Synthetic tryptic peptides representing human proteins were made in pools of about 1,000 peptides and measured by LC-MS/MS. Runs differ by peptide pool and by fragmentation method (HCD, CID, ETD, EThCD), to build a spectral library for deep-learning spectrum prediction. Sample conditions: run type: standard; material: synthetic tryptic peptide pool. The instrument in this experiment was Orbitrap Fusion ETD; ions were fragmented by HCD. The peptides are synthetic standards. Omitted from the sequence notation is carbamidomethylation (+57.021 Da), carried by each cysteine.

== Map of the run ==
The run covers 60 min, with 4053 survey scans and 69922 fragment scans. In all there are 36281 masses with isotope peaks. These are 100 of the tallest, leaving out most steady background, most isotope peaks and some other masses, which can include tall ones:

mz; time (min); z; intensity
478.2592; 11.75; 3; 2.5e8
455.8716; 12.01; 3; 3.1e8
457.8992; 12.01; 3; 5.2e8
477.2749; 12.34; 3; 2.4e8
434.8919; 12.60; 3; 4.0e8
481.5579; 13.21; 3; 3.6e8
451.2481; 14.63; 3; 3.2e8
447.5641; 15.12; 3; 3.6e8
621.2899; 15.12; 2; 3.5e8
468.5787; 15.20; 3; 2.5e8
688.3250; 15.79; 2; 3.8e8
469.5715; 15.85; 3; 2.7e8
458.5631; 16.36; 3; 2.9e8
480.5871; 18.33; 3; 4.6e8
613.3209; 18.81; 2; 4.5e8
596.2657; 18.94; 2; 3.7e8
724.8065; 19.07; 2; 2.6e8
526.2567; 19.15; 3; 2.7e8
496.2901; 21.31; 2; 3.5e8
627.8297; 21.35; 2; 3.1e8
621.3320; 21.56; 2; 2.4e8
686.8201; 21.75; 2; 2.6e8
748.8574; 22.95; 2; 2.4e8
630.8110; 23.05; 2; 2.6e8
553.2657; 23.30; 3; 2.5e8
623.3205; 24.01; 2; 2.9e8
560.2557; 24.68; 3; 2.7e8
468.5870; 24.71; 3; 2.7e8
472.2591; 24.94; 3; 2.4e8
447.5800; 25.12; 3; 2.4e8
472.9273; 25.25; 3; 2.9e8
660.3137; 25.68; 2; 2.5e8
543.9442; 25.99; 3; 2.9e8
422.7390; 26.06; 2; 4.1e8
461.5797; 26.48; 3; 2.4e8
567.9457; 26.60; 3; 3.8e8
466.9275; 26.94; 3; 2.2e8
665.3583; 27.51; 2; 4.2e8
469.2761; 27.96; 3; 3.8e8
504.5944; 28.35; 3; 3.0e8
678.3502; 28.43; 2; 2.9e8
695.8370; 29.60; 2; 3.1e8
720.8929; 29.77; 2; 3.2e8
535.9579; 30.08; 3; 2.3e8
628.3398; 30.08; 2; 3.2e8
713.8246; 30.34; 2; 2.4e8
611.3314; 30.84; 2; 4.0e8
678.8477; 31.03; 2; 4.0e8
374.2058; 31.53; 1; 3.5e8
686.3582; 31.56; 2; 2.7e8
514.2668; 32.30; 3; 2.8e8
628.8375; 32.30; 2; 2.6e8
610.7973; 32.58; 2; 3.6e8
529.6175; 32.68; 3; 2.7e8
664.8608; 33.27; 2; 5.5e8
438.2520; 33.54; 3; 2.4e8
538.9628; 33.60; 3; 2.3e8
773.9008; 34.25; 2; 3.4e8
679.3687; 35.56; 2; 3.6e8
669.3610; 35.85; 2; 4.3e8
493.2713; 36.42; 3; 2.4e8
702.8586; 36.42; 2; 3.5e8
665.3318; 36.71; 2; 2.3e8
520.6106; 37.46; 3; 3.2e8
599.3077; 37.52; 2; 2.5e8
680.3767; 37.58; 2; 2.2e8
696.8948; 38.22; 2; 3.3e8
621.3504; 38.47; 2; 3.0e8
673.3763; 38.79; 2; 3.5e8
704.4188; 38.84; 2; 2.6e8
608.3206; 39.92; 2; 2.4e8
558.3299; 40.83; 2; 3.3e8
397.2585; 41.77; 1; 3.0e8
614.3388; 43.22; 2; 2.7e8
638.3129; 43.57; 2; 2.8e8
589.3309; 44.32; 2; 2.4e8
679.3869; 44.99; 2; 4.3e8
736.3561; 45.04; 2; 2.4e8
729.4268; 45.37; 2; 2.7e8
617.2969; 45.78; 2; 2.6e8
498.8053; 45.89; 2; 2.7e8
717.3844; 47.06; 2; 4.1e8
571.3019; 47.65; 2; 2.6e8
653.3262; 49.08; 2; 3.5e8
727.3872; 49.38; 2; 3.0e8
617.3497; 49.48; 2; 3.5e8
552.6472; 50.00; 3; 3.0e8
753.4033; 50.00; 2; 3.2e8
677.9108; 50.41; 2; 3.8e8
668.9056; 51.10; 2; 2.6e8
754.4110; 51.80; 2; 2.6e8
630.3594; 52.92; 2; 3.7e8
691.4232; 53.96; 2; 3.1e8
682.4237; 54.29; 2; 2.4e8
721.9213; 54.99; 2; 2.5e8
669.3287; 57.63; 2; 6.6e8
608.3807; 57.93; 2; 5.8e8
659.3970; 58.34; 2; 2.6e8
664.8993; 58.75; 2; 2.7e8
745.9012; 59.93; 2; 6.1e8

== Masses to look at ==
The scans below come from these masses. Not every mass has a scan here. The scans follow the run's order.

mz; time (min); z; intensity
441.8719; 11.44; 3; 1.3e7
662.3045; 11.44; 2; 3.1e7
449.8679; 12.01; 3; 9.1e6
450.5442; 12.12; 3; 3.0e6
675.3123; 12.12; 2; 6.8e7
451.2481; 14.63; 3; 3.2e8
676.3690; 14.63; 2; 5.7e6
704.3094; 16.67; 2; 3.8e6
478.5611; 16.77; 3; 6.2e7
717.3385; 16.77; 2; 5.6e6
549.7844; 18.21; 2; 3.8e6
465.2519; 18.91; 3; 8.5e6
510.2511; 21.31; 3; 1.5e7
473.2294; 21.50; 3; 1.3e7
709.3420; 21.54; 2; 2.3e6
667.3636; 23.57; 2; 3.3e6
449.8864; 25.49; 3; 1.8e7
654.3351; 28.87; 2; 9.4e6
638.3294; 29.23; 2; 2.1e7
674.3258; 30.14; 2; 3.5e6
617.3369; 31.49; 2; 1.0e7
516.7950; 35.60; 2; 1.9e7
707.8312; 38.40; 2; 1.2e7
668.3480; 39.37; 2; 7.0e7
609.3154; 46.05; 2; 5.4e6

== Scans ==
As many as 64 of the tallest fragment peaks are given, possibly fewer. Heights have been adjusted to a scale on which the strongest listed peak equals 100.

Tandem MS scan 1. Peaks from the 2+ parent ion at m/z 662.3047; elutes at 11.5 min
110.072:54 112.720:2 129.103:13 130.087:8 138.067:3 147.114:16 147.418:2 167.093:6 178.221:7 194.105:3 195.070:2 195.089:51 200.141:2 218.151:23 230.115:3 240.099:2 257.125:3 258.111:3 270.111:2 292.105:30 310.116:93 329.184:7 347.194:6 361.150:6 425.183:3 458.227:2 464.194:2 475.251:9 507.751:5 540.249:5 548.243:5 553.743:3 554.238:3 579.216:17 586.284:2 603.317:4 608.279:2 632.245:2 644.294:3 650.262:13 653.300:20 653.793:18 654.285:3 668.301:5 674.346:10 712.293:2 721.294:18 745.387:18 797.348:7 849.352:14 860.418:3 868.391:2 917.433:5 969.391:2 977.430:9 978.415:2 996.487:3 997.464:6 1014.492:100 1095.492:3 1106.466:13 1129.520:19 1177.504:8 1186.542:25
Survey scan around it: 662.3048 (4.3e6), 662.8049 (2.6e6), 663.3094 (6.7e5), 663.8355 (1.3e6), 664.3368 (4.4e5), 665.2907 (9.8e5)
Matches: {"HGDPGDAAQQEAK": "99%"}
Annotation: y1 = 147.114, y2 = 218.151, y3 = 347.194, y4 = 475.251, y5 = 603.317, y6 = 674.346, y7 = 745.387, y8 = 860.418, y9 = 917.433, y10 = 1014.492, y10²⁺ = 507.751, y11 = 1129.520, y12 = 1186.542, b2 = 195.089, b3 = 310.116, b5 = 464.194, b6 = 579.216, b7 = 650.262, b8 = 721.294, b8²⁺ = 361.150, b9 = 849.352, b9²⁺ = 425.183, b10 = 977.430, b11 = 1106.466, b11²⁺ = 553.743, b12 = 1177.504, y1-H2O = 129.103, y1-NH3 = 130.087, y2-H2O = 200.141, y3-H2O = 329.184, y4-NH3 = 458.227, y5-NH3 = 586.284, y10-H2O = 996.487, y10-NH3 = 997.464, b3-H2O = 292.105, b7-H2O = 632.245, a2 = 167.093, prec-H2O²⁺ = 653.300, prec-NH3²⁺ = 653.793, int QE-CO = 230.115, int QE-H2O = 240.099, int QQ = 257.125, int QE = 258.111, int GDP = 270.111, int PGDAAQ = 540.249, imm H = 110.072, b11²⁺ iso1 = 554.238, prec-NH3²⁺ iso1 = 654.285

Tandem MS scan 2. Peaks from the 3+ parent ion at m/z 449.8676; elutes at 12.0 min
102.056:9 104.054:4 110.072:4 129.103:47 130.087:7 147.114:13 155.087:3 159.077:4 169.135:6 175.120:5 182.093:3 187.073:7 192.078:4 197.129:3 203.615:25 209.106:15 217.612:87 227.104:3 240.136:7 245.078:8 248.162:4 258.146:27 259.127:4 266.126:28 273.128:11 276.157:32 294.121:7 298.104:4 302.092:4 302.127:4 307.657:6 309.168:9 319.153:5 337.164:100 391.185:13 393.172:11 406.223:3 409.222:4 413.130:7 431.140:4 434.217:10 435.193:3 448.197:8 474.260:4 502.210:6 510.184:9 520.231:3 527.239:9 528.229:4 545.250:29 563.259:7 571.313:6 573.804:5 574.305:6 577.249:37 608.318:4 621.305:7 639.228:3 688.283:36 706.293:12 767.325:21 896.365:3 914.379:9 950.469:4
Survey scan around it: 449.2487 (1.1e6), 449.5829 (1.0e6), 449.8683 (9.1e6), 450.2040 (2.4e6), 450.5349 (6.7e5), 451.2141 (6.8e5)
Matches: unassigned

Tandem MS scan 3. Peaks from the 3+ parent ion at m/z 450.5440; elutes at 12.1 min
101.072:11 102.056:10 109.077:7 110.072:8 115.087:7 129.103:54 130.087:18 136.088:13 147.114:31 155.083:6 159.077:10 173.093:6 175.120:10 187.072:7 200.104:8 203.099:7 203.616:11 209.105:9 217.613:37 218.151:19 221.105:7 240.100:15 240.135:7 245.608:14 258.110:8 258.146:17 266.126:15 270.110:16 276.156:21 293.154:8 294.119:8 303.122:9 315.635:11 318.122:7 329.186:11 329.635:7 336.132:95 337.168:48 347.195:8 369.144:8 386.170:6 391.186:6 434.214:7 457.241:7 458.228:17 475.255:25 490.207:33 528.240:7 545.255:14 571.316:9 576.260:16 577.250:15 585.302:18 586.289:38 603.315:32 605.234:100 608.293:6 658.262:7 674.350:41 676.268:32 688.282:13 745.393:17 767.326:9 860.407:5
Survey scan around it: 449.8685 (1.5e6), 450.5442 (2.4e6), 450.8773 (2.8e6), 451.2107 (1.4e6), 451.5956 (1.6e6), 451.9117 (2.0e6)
Compared with scan 1, this peptide measures about 26.02 Da heavier. The peaks in common include scan 1's y1, y2, y3, y4, y5, y6, y7 and y8. Moved by the same mass: that scan's b2 to 221.105, b3 to 336.132, b5 to 490.207, b6 to 605.234, b7 to 676.268.
Matches: {"[Delta:H(2)C(2)]-HGDPGDAAQQEAK": "85%"}
Annotation: y1 = 147.114, y2 = 218.151, y3 = 347.195, y4 = 475.255, y5 = 603.315, y6 = 674.350, y7 = 745.393, y8 = 860.407, b2 = 221.105, b3 = 336.132, b5 = 490.207, b5²⁺ = 245.608, b6 = 605.234, b6²⁺ = 303.122, b7 = 676.268, y1-H2O = 129.103, y1-NH3 = 130.087, y3-H2O = 329.186, y4-H2O = 457.241, y4-NH3 = 458.228, y5-H2O = 585.302, y5-NH3 = 586.289, y5-H2O²⁺ = 293.154, b3-H2O = 318.122, b6-H2O²⁺ = 294.119, b7-H2O = 658.262, b7-H2O²⁺ = 329.635, a1 = 136.088, int PG = 155.083, int DA-CO = 159.077, int DA = 187.072, int AQ = 200.104, int QE-H2O = 240.100, int QE = 258.110, int GDP = 270.110, int QQE = 386.170, imm Q = 101.072, imm E = 102.056, imm H = 110.072

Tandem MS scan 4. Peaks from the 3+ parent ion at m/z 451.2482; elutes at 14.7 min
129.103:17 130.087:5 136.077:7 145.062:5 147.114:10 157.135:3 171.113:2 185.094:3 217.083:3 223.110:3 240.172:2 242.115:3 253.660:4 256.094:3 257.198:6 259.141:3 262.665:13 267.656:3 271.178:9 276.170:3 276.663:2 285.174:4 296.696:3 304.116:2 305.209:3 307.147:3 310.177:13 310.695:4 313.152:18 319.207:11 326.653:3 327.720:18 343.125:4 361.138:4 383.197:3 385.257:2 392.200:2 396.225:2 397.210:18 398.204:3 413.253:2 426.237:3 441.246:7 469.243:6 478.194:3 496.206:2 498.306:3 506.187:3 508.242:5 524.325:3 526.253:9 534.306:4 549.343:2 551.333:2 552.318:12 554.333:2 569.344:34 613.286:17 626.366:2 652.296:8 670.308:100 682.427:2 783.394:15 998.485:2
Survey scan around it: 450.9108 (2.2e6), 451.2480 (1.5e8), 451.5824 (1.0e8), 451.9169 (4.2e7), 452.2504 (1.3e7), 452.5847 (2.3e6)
Matches: {"KKPSGALGSESYK": "99%"}
Annotation: y1 = 147.114, y2 = 310.177, y3 = 397.210, y4 = 526.253, y5 = 613.286, y5²⁺ = 307.147, y6 = 670.308, y7 = 783.394, y7²⁺ = 392.200, y10 = 998.485, b2 = 257.198, b2²⁺ = 129.103, b5 = 498.306, b6 = 569.344, b6²⁺ = 285.174, b7 = 682.427, y1-NH3 = 130.087, y4-H2O = 508.242, y6-H2O = 652.296, y6-H2O²⁺ = 326.653, y7-H2O²⁺ = 383.197, b2-NH3 = 240.172, b6-H2O = 551.333, b6-NH3 = 552.318, b6-H2O²⁺ = 276.170, b6-NH3²⁺ = 276.663, int SG = 145.062, int LG = 171.113, int PS = 185.094, int SE = 217.083, int PSG = 242.115, int SES = 304.116, int PSGA = 313.152, int GSES = 361.138, int PSGAL = 426.237, imm Y = 136.077

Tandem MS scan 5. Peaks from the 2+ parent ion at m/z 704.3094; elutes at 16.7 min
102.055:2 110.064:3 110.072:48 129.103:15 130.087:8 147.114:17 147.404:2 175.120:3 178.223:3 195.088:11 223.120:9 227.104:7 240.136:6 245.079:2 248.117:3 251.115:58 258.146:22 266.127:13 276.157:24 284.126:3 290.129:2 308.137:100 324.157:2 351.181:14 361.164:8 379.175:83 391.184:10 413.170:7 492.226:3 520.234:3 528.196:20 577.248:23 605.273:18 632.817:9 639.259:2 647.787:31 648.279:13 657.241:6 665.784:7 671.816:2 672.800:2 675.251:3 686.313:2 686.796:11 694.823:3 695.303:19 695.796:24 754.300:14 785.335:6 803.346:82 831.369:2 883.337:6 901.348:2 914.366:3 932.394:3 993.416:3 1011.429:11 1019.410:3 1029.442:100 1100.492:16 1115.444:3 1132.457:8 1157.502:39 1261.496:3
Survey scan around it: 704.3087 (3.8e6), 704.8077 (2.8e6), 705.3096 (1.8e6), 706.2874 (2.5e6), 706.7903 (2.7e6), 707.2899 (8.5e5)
Matches: {"[Acetyl]-AHGAPEPEGEDEK": "90%"}
Annotation: y1 = 147.114, y2 = 276.157, y3 = 391.184, y4 = 520.234, y5 = 577.248, y7 = 803.346, y8 = 932.394, y9 = 1029.442, y10 = 1100.492, y11 = 1157.502, y12²⁺ = 647.787, b2 = 251.115, b3 = 308.137, b4 = 379.175, b6 = 605.273, b8 = 831.369, b11 = 1132.457, b12 = 1261.496, y1-H2O = 129.103, y1-NH3 = 130.087, y2-H2O = 258.146, y7-H2O = 785.335, y9-H2O = 1011.429, b3-H2O = 290.129, b4-H2O = 361.164, a2 = 223.120, a4 = 351.181, prec-H2O²⁺ = 695.303, prec-NH3²⁺ = 695.796, int HG = 195.088, int PE = 227.104, int ED = 245.079, int HGA = 266.127, int PEG = 284.126, int PEP = 324.157, int EPEG = 413.170, int PEGED = 528.196, int PEPEGE = 639.259, int PEGEDE = 657.241, imm E = 102.055, imm H = 110.072, y12²⁺ iso1 = 648.279

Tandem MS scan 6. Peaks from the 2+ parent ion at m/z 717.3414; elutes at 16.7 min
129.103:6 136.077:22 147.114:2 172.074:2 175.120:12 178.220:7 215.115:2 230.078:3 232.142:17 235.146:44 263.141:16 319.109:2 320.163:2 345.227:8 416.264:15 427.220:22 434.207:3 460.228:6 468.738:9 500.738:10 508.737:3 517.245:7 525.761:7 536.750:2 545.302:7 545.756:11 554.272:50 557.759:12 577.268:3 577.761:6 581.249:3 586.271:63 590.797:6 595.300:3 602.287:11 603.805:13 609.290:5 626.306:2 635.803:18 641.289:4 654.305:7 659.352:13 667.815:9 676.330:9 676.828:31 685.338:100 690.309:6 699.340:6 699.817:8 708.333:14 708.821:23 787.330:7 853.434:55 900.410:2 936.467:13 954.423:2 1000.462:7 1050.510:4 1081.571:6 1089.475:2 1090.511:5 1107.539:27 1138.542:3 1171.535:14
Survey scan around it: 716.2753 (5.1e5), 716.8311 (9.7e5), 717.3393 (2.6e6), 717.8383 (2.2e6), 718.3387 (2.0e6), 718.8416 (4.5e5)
Matches: {"YVGNM[Oxidation]HGNEALGR": "99%"}
Annotation: y1 = 175.120, y2 = 232.142, y3 = 345.227, y4 = 416.264, y5 = 545.302, y6 = 659.352, y8 = 853.434, y8²⁺ = 427.220, y9 = 1000.462, y9²⁺ = 500.738, y10²⁺ = 557.759, y11 = 1171.535, y11²⁺ = 586.271, y12²⁺ = 635.803, b2 = 263.141, b3 = 320.163, b4 = 434.207, y2-NH3 = 215.115, y9-CH4SO = 936.467, y9-CH4SO²⁺ = 468.738, y10-CH4SO = 1050.510, y10-CH4SO²⁺ = 525.761, y11-CH4SO = 1107.539, y11-CH4SO²⁺ = 554.272, y11-H2O²⁺ = 577.268, y11-NH3²⁺ = 577.761, y12-CH4SO²⁺ = 603.805, b5-CH4SO = 517.245, b6-CH4SO = 654.305, b9-CH4SO = 954.423, b11-CH4SO = 1138.542, a2 = 235.146, prec-CH4SO²⁺ = 685.338, prec-H2O²⁺ = 708.333, prec-NH3²⁺ = 708.821, int GN = 172.074, int GNM[Oxidation] = 319.109, imm Y = 136.077

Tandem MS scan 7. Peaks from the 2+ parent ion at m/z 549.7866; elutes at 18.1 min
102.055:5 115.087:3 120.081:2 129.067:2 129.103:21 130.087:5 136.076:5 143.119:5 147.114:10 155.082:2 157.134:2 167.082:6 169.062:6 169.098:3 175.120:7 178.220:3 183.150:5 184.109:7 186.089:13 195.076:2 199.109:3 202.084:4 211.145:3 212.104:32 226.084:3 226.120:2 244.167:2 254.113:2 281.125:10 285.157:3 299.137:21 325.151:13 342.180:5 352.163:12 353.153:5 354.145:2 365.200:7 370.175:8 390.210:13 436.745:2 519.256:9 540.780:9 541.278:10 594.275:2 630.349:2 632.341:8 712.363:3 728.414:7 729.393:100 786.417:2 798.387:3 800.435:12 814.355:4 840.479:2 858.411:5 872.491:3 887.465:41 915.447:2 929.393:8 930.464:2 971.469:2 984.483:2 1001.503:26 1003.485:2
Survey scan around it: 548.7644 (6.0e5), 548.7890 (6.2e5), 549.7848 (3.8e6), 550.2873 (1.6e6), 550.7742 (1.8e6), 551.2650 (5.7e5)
Matches: {"PNSAPLEGGTR": "99%"}
Annotation: y1 = 175.120, y4 = 390.210, y5 = 519.256, y6 = 632.341, y7 = 729.393, y7²⁺ = 365.200, y8 = 800.435, y9 = 887.465, y10 = 1001.503, b2 = 212.104, b3 = 299.137, b4 = 370.175, y7-NH3 = 712.363, y10-NH3 = 984.483, b2-NH3 = 195.076, b3-H2O = 281.125, b4-H2O = 352.163, a2 = 184.109, a4 = 342.180, prec-H2O²⁺ = 540.780, int AP = 169.098, int PL-CO = 183.150, int NS = 202.084, int PL = 211.145, imm E = 102.055, prec-H2O²⁺ iso1 = 541.278

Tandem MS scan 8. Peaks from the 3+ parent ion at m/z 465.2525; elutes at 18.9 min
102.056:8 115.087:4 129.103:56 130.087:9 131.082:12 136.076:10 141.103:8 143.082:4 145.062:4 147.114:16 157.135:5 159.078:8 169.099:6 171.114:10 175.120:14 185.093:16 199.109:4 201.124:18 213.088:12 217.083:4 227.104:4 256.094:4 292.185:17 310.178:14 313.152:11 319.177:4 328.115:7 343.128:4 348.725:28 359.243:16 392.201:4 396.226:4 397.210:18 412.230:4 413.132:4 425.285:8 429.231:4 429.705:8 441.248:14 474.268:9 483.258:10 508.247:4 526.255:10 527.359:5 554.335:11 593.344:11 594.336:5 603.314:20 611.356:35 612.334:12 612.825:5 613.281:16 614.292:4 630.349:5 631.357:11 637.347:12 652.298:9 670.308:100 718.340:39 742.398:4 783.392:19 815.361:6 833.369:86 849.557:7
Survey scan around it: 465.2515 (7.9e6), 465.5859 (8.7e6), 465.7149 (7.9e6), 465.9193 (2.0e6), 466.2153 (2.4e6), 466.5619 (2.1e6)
Relative to scan 4, this peptide measures about 42.01 Da heavier. The peaks in common include scan 4's y1, y2, y3, y4, y5, y6, y7 and y7²⁺. Shifted by that mass: that scan's b6 to 611.356.
Matches: {"[Acetyl]-KKPSGALGSESYK": "90%"}
Annotation: y1 = 147.114, y2 = 310.178, y3 = 397.210, y3²⁺ = 199.109, y4 = 526.255, y5 = 613.281, y6 = 670.308, y7 = 783.392, y7²⁺ = 392.201, b1 = 171.114, b6 = 611.356, y1-H2O = 129.103, y1-NH3 = 130.087, y4-H2O = 508.247, y6-H2O = 652.298, y12-H2O²⁺ = 603.314, b2-H2O²⁺ = 141.103, b6-H2O = 593.344, b6-NH3 = 594.336, int PSGA = 313.152, int PSGALG = 483.258, imm E = 102.056, imm Y = 136.076, y5 iso1 = 614.292

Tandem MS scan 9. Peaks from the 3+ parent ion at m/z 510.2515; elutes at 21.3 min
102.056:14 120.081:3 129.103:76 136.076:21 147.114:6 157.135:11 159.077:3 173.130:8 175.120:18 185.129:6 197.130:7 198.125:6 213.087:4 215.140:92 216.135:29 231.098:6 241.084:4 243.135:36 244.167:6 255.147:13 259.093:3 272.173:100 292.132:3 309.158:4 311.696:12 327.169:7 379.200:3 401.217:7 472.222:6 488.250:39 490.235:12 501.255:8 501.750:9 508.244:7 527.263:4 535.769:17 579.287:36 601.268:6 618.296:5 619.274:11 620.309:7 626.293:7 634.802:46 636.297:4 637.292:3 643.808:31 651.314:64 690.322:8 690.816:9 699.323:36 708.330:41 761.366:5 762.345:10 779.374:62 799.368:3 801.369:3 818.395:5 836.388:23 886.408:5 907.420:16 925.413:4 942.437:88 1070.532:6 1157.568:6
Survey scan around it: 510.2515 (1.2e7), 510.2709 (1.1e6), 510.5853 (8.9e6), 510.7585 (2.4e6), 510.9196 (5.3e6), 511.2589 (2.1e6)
Matches: {"LEESKYQYSEPR": "99%"}
Annotation: y1 = 175.120, y2 = 272.173, y3 = 401.217, y4 = 488.250, y5 = 651.314, y6 = 779.374, y7 = 942.437, y8 = 1070.532, y8²⁺ = 535.769, y9 = 1157.568, y9²⁺ = 579.287, y10²⁺ = 643.808, y11²⁺ = 708.330, b2 = 243.135, y2-NH3 = 255.147, y6-H2O = 761.366, y6-NH3 = 762.345, y7-NH3 = 925.413, y10-H2O²⁺ = 634.802, y11-H2O²⁺ = 699.323, a2 = 215.140, int SK-H2O = 198.125, int SK = 216.135, int EE-CO = 231.098, int EE-H2O = 241.084, int EE = 259.093, int YQ = 292.132, int SKY = 379.200, int ESKY = 508.244, imm E = 102.056, imm Y = 136.076

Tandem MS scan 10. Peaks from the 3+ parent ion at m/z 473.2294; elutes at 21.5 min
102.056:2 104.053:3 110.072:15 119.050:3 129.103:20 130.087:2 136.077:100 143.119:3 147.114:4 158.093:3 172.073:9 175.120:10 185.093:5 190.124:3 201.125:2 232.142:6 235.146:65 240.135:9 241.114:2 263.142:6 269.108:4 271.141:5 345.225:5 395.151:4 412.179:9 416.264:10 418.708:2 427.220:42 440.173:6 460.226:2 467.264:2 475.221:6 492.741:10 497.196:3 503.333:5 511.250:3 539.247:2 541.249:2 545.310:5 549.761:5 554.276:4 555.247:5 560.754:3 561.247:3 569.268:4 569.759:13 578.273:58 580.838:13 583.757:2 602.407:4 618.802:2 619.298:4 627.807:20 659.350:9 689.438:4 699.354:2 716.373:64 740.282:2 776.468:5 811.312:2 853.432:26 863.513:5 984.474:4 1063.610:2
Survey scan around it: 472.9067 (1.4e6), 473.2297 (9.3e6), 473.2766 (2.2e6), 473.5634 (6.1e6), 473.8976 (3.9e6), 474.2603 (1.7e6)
Against scan 6, this peptide measures about 16.00 Da lighter. Recurring here: that scan's y1, y2, y3, y4, y5, y6, y8 and y8²⁺. Shifted by that mass, divided by the ion's charge: that scan's y9 to 984.474, y9²⁺ to 492.741, y10²⁺ to 549.761, y11²⁺ to 578.273, y12²⁺ to 627.807.
Matches: {"YVGNMHGNEALGR": "99%"}
Annotation: y1 = 175.120, y2 = 232.142, y3 = 345.225, y4 = 416.264, y5 = 545.310, y6 = 659.350, y7 = 716.373, y8 = 853.432, y8²⁺ = 427.220, y9 = 984.474, y9²⁺ = 492.741, y10²⁺ = 549.761, y11²⁺ = 578.273, y12²⁺ = 627.807, b2 = 263.142, y1-NH3 = 158.093, y8-NH3²⁺ = 418.708, y10-NH3²⁺ = 541.249, y11-H2O²⁺ = 569.268, y11-NH3²⁺ = 569.759, y12-H2O²⁺ = 618.802, y12-NH3²⁺ = 619.298, a2 = 235.146, int GN = 172.073, int MH-CO = 241.114, int MH = 269.108, int VGN = 271.141, int GNMH = 440.173, imm E = 102.056, imm M = 104.053, imm H = 110.072, imm Y = 136.077
Looks chimeric with: EKPSISSSVSRLK/3 at m/z 473.27, with y1 = 147.114, y4 = 503.333, y5 = 602.407, y6 = 689.438, y7 = 776.468, y10 = 1063.610

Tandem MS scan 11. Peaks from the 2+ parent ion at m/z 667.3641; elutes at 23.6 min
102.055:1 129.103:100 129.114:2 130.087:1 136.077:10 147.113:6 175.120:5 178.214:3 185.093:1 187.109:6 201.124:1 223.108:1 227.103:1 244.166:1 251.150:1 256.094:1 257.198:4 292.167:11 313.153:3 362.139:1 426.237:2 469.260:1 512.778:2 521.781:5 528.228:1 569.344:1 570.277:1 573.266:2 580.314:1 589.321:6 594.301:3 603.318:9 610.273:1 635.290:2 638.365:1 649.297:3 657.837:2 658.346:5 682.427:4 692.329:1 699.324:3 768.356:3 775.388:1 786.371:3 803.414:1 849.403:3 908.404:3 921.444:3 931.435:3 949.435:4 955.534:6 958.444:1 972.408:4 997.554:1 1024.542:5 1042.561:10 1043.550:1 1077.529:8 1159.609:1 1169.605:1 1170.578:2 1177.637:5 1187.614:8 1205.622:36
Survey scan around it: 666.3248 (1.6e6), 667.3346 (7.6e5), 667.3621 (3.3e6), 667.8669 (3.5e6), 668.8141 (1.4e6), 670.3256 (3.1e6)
Matches: unknown

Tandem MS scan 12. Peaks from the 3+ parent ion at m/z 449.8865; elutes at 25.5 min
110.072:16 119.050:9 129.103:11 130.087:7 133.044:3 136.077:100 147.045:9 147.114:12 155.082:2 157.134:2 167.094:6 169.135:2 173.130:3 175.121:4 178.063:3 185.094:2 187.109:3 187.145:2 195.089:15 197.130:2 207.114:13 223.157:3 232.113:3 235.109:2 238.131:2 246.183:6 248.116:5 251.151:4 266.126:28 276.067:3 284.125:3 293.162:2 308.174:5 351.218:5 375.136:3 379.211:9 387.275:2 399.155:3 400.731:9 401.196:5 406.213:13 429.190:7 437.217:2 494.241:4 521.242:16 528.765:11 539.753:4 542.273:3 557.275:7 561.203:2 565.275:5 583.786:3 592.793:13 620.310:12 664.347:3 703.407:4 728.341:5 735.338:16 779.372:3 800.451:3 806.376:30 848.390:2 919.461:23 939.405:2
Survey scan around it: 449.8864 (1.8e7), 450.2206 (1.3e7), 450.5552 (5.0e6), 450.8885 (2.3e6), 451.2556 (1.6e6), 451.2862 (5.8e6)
Matches: {"YAGHLADVDCVK": "99%"}
Annotation: y1 = 147.114, y2 = 246.183, y3 = 406.213, y4 = 521.242, y5 = 620.310, y6 = 735.338, y7 = 806.376, y8 = 919.461, y9²⁺ = 528.765, y10²⁺ = 557.275, y11²⁺ = 592.793, b2 = 235.109, b4 = 429.190, b5 = 542.273, b7 = 728.341, y1-H2O = 129.103, y1-NH3 = 130.087, y11-H2O²⁺ = 583.786, a2 = 207.114, a4 = 401.196, int GH-CO = 167.094, int GH = 195.089, int HL-CO = 223.157, int HL = 251.151, int AGH = 266.126, int DC = 276.067, int GHL = 308.174, int VDC = 375.136, int AGHL = 379.211, int HLAD = 437.217, imm H = 110.072, imm C(cam) = 133.044, imm Y = 136.077

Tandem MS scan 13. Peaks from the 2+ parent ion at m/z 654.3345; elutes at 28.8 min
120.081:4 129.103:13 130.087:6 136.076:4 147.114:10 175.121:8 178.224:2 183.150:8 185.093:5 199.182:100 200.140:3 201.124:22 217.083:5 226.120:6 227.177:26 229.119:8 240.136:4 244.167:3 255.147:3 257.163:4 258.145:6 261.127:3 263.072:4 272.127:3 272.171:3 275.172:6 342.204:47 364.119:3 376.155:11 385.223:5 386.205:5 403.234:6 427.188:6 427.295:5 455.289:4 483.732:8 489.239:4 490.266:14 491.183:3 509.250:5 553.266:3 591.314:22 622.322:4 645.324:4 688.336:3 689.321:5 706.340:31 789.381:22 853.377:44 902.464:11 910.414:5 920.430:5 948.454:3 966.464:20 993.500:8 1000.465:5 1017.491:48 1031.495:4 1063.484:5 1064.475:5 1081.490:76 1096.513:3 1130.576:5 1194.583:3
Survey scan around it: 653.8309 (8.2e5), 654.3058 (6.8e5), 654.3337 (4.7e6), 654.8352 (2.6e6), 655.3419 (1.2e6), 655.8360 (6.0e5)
Matches: {"LIDIM[Oxidation]DTSQQK": "99%"}
Annotation: y1 = 147.114, y2 = 275.172, y3 = 403.234, y4 = 490.266, y5 = 591.314, y6 = 706.340, y7 = 853.377, y7²⁺ = 427.188, y8 = 966.464, y8²⁺ = 483.732, y9 = 1081.490, y10 = 1194.583, b2 = 227.177, b3 = 342.204, b4 = 455.289, y1-H2O = 129.103, y1-NH3 = 130.087, y2-H2O = 257.163, y2-NH3 = 258.145, y3-H2O = 385.223, y3-NH3 = 386.205, y6-H2O = 688.336, y6-NH3 = 689.321, y7-CH4SO = 789.381, y8-CH4SO = 902.464, y8-H2O = 948.454, y9-CH4SO = 1017.491, y9-H2O = 1063.484, y10-CH4SO = 1130.576, a2 = 199.182, a4 = 427.295, prec-H2O²⁺ = 645.324, int ID-CO = 201.124, int DT = 217.083, int ID = 229.119, int IM[Oxidation] = 261.127, int M[Oxidation]D = 263.072, int M[Oxidation]DT = 364.119, int DIM[Oxidation] = 376.155, int IDIM[Oxidation] = 489.239, int DIM[Oxidation]D = 491.183, y9-H2O iso1 = 1064.475

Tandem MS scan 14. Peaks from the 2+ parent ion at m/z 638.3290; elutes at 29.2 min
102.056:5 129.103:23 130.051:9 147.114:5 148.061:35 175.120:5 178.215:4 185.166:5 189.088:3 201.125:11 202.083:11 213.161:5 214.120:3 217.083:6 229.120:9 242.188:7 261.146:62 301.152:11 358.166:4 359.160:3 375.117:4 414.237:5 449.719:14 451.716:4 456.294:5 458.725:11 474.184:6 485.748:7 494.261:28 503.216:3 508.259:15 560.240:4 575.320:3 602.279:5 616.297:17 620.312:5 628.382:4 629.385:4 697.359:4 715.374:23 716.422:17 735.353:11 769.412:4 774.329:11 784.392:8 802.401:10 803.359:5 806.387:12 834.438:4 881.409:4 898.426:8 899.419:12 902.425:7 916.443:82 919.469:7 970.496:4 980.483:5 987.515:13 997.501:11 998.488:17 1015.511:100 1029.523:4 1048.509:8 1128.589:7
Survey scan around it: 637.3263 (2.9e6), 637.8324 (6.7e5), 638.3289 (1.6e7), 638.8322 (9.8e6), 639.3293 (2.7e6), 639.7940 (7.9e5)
Matches: {"LKDSGDVSNVIE": "99%"}
Annotation: y1 = 148.061, y2 = 261.146, b2 = 242.188, b6 = 616.297, b7 = 715.374, b8 = 802.401, b9 = 916.443, b9²⁺ = 458.725, b10 = 1015.511, b10²⁺ = 508.259, b11 = 1128.589, y1-H2O = 130.051, y9-NH3 = 902.425, b7-H2O = 697.359, b8-H2O = 784.392, b9-H2O = 898.426, b9-NH3 = 899.419, b9-H2O²⁺ = 449.719, b10-H2O = 997.501, b10-NH3 = 998.488, a10 = 987.515, int VI-CO = 185.166, int SN = 202.083, int VI = 213.161, int NV = 214.120, int VSN = 301.152, int SGDV = 359.160, int DSGD = 375.117, int SNVI = 414.237, imm E = 102.056

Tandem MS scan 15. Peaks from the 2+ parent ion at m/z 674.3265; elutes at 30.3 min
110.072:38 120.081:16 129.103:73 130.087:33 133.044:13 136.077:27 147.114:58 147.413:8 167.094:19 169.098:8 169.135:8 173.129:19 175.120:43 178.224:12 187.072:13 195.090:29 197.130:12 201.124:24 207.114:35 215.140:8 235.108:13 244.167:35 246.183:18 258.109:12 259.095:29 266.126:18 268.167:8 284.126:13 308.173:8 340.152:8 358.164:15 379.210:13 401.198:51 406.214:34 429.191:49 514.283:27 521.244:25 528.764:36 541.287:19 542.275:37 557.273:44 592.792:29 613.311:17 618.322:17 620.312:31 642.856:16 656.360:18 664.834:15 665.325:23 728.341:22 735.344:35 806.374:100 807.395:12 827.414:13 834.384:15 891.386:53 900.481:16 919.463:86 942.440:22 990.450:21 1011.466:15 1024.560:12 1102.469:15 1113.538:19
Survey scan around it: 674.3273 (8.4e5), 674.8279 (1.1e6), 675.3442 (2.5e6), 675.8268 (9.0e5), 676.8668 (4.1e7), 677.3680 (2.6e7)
The same neutral mass as scan 12, in a different charge state, but 5 min later. Shared peaks include that scan's y4, y5, y6, y7, y8, y9²⁺, y10²⁺ and y11²⁺.
Matches: {"YAGHLADVDCVK": "99%"}
Annotation: y1 = 147.114, y2 = 246.183, y3 = 406.214, y4 = 521.244, y5 = 620.312, y6 = 735.344, y7 = 806.374, y8 = 919.463, y9²⁺ = 528.764, y10 = 1113.538, y10²⁺ = 557.273, y11²⁺ = 592.792, b2 = 235.108, b4 = 429.191, b5 = 542.275, b6 = 613.311, b7 = 728.341, b8 = 827.414, b9 = 942.440, b10 = 1102.469, y1-H2O = 129.103, y1-NH3 = 130.087, a2 = 207.114, a4 = 401.198, a5 = 514.283, prec-H2O²⁺ = 665.325, int GH-CO = 167.094, int AD = 187.072, int GH = 195.090, int AGH = 266.126, int GHL = 308.173, int AGHL = 379.210, imm H = 110.072, imm C(cam) = 133.044, imm Y = 136.077

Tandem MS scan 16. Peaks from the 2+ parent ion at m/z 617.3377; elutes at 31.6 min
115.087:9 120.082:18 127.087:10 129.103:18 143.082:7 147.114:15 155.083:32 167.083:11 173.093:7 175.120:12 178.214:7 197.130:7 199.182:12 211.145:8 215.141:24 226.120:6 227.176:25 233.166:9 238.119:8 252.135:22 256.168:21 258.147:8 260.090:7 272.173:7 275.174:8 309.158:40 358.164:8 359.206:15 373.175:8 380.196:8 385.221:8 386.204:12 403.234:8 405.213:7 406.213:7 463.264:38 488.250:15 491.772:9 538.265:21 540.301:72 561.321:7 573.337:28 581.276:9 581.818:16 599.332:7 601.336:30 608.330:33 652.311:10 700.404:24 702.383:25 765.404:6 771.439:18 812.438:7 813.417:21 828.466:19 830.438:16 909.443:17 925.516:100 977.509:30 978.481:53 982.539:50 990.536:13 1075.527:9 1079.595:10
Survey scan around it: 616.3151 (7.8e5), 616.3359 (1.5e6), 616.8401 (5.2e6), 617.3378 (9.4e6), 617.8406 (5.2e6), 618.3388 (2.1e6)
Matches: {"[Delta:H(2)C(2)]-AGPGPGAVLESPR": "90%"}
Annotation: y1 = 175.120, y2 = 272.173, y3 = 359.206, y4 = 488.250, y5 = 601.336, y6 = 700.404, y7 = 771.439, y8 = 828.466, y9 = 925.516, y9²⁺ = 463.264, y10 = 982.539, y10²⁺ = 491.772, y11 = 1079.595, y11²⁺ = 540.301, b2 = 155.083, b3 = 252.135, b4 = 309.158, b5 = 406.213, a2 = 127.087, prec-H2O²⁺ = 608.330, int PGA = 226.120, int PGPGA = 380.196

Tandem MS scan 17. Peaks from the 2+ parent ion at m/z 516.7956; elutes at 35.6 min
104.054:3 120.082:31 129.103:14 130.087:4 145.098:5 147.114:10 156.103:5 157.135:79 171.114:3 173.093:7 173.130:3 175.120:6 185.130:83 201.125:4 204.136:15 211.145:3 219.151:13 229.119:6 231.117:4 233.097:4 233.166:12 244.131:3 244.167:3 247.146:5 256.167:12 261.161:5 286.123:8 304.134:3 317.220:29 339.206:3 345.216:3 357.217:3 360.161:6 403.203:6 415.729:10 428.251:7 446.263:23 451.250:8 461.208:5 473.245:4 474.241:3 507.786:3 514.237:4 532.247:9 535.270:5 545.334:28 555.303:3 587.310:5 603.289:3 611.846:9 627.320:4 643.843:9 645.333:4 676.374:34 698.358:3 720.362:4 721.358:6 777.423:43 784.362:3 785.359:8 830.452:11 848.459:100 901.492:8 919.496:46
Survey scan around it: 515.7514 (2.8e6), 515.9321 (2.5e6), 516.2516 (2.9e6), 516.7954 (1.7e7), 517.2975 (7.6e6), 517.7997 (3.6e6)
Matches: {"LAATMVELGK": "99%"}
Annotation: y1 = 147.114, y2 = 204.136, y3 = 317.220, y4 = 446.263, y5 = 545.334, y6 = 676.374, y7 = 777.423, y8 = 848.459, y9 = 919.496, b2 = 185.130, b3 = 256.167, b4 = 357.217, y1-H2O = 129.103, y1-NH3 = 130.087, y4-H2O = 428.251, y8-H2O = 830.452, y8-H2O²⁺ = 415.729, y9-H2O = 901.492, y9-H2O²⁺ = 451.250, b4-H2O = 339.206, b7-H2O = 698.358, a2 = 157.135, prec-H2O²⁺ = 507.786, int AT-CO = 145.098, int LG = 171.114, int AT = 173.093, int VE-CO = 201.125, int VE = 229.119, int MV = 231.117, int TM = 233.097, int AAT = 244.131, int ATM-H2O = 286.123, int ATM = 304.134, int MVE = 360.161, int ATMV = 403.203, int TMVE = 461.208, int MVEL = 473.245, imm M = 104.054

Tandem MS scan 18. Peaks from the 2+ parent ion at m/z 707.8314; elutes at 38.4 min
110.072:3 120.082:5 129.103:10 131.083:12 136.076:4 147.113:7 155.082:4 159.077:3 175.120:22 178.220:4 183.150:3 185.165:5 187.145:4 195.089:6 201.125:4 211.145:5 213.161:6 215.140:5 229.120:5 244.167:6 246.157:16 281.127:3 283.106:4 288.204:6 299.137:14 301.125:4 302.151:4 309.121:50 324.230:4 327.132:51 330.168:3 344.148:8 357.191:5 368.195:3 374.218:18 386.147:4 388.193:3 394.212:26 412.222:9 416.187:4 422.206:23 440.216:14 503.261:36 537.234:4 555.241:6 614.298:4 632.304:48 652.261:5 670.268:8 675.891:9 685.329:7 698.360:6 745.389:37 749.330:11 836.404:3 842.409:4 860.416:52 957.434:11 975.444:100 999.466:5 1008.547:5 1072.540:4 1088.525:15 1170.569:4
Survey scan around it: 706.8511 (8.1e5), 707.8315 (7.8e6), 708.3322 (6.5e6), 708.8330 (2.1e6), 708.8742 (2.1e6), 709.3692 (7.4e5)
Matches: {"[Gln->pyro-Glu]-QGGTLDDLEEQAR": "99%"}
Annotation: y1 = 175.120, y2 = 246.157, y3 = 374.218, y4 = 503.261, y5 = 632.304, y6 = 745.389, y7 = 860.416, y8 = 975.444, y9 = 1088.525, b4 = 327.132, b5 = 440.216, b6 = 555.241, b7 = 670.268, y3-NH3 = 357.191, y5-H2O = 614.298, y7-H2O = 842.409, y8-H2O = 957.434, b4-H2O = 309.121, b5-H2O = 422.206, b6-H2O = 537.234, b7-H2O = 652.261, a4 = 299.137, a5 = 412.222, int GT-CO = 131.083, int GT = 159.077, int TL-CO = 187.145, int LD-CO = 201.125, int TL = 215.140, int LD = 229.120, int TLD = 330.168, int LDD = 344.148

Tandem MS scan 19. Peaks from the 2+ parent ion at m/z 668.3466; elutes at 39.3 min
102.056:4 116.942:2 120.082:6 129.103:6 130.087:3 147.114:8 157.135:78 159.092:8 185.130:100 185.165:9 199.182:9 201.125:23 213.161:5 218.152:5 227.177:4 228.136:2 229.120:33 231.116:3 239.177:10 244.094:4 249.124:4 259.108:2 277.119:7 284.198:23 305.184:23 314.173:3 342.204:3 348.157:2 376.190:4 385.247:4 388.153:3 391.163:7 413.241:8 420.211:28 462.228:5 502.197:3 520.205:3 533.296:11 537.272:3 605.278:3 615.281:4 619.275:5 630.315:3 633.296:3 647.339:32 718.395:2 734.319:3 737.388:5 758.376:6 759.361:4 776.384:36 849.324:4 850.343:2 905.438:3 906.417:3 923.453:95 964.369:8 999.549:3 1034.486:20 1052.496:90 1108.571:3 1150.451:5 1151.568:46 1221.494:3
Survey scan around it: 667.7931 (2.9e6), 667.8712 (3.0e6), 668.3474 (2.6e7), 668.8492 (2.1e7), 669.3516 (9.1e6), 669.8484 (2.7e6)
Matches: {"ALVEFENIDSAK": "99%"}
Annotation: y1 = 147.114, y2 = 218.152, y3 = 305.184, y4 = 420.211, y5 = 533.296, y6 = 647.339, y7 = 776.384, y8 = 923.453, y8²⁺ = 462.228, y9 = 1052.496, y10 = 1151.568, b2 = 185.130, b3 = 284.198, b4 = 413.241, y1-H2O = 129.103, y1-NH3 = 130.087, y2-NH3 = 201.125, y6-NH3 = 630.315, y7-H2O = 758.376, y7-NH3 = 759.361, y8-H2O = 905.438, y9-H2O = 1034.486, a2 = 157.135, a4 = 385.247, int LV-CO = 185.165, int LV = 213.161, int NI = 228.136, int VE = 229.120, int EN = 244.094, int EF-CO = 249.124, int EF-H2O = 259.108, int EF = 277.119, int LVE = 342.204, int VEF = 376.190, int FEN = 391.163, int EFEN = 520.205, imm E = 102.056, imm F = 120.082

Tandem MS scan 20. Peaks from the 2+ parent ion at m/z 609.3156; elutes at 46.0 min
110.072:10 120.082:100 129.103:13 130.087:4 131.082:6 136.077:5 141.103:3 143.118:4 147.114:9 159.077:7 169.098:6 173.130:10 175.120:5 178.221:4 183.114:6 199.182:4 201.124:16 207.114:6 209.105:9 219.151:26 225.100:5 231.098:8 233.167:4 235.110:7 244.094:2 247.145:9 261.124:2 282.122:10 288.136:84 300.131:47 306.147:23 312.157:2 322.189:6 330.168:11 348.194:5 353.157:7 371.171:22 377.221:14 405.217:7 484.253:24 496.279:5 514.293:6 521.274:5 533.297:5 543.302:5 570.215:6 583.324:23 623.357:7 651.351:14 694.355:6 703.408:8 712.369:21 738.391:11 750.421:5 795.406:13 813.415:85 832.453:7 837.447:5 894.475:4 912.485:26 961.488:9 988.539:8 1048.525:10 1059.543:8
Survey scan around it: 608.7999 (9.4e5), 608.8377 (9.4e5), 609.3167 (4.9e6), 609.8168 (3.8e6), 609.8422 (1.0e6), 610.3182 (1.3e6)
Matches: {"ASFVTEVLAHSG": "99%"}
Annotation: y3 = 300.131, y4 = 371.171, y5 = 484.253, y6 = 583.324, y7 = 712.369, y8 = 813.415, y9 = 912.485, b2 = 159.077, b3 = 306.147, b4 = 405.217, y3-H2O = 282.122, y4-H2O = 353.157, y7-H2O = 694.355, y8-H2O = 795.406, y9-H2O = 894.475, y10-H2O²⁺ = 521.274, b3-H2O = 288.136, a2 = 131.082, a4 = 377.221, int VT-CO = 173.130, int VT-H2O = 183.114, int VT = 201.124, int SF-CO = 207.114, int AH = 209.105, int FV-CO = 219.151, int HS = 225.100, int TE = 231.098, int SF = 235.110, int FV = 247.145, int VTE-H2O = 312.157, int LAH = 322.189, int VTE = 330.168, int FVT = 348.194, imm H = 110.072, imm F = 120.082

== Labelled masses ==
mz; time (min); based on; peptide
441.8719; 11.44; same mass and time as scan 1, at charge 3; HGDPGDAAQQEAK
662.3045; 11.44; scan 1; HGDPGDAAQQEAK
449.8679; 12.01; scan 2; unknown
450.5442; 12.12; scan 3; [Delta:H(2)C(2)]-HGDPGDAAQQEAK
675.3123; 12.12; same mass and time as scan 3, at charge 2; [Delta:H(2)C(2)]-HGDPGDAAQQEAK
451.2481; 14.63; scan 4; KKPSGALGSESYK
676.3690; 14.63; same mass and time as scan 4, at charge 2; KKPSGALGSESYK
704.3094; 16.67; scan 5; [Acetyl]-AHGAPEPEGEDEK
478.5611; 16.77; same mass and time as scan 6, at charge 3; YVGNM[Oxidation]HGNEALGR
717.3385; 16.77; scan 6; YVGNM[Oxidation]HGNEALGR
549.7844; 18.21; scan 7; PNSAPLEGGTR
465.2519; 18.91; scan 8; [Acetyl]-KKPSGALGSESYK
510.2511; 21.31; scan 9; LEESKYQYSEPR
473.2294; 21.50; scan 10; YVGNMHGNEALGR
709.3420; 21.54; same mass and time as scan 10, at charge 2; YVGNMHGNEALGR
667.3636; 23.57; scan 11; unknown
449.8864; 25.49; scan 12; YAGHLADVDCVK
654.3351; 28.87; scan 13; LIDIM[Oxidation]DTSQQK
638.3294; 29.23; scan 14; LKDSGDVSNVIE
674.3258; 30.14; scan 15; YAGHLADVDCVK
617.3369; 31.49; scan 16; [Delta:H(2)C(2)]-AGPGPGAVLESPR
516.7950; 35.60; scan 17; LAATMVELGK
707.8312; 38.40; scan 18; [Gln->pyro-Glu]-QGGTLDDLEEQAR
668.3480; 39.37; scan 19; ALVEFENIDSAK
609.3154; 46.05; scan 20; ASFVTEVLAHSG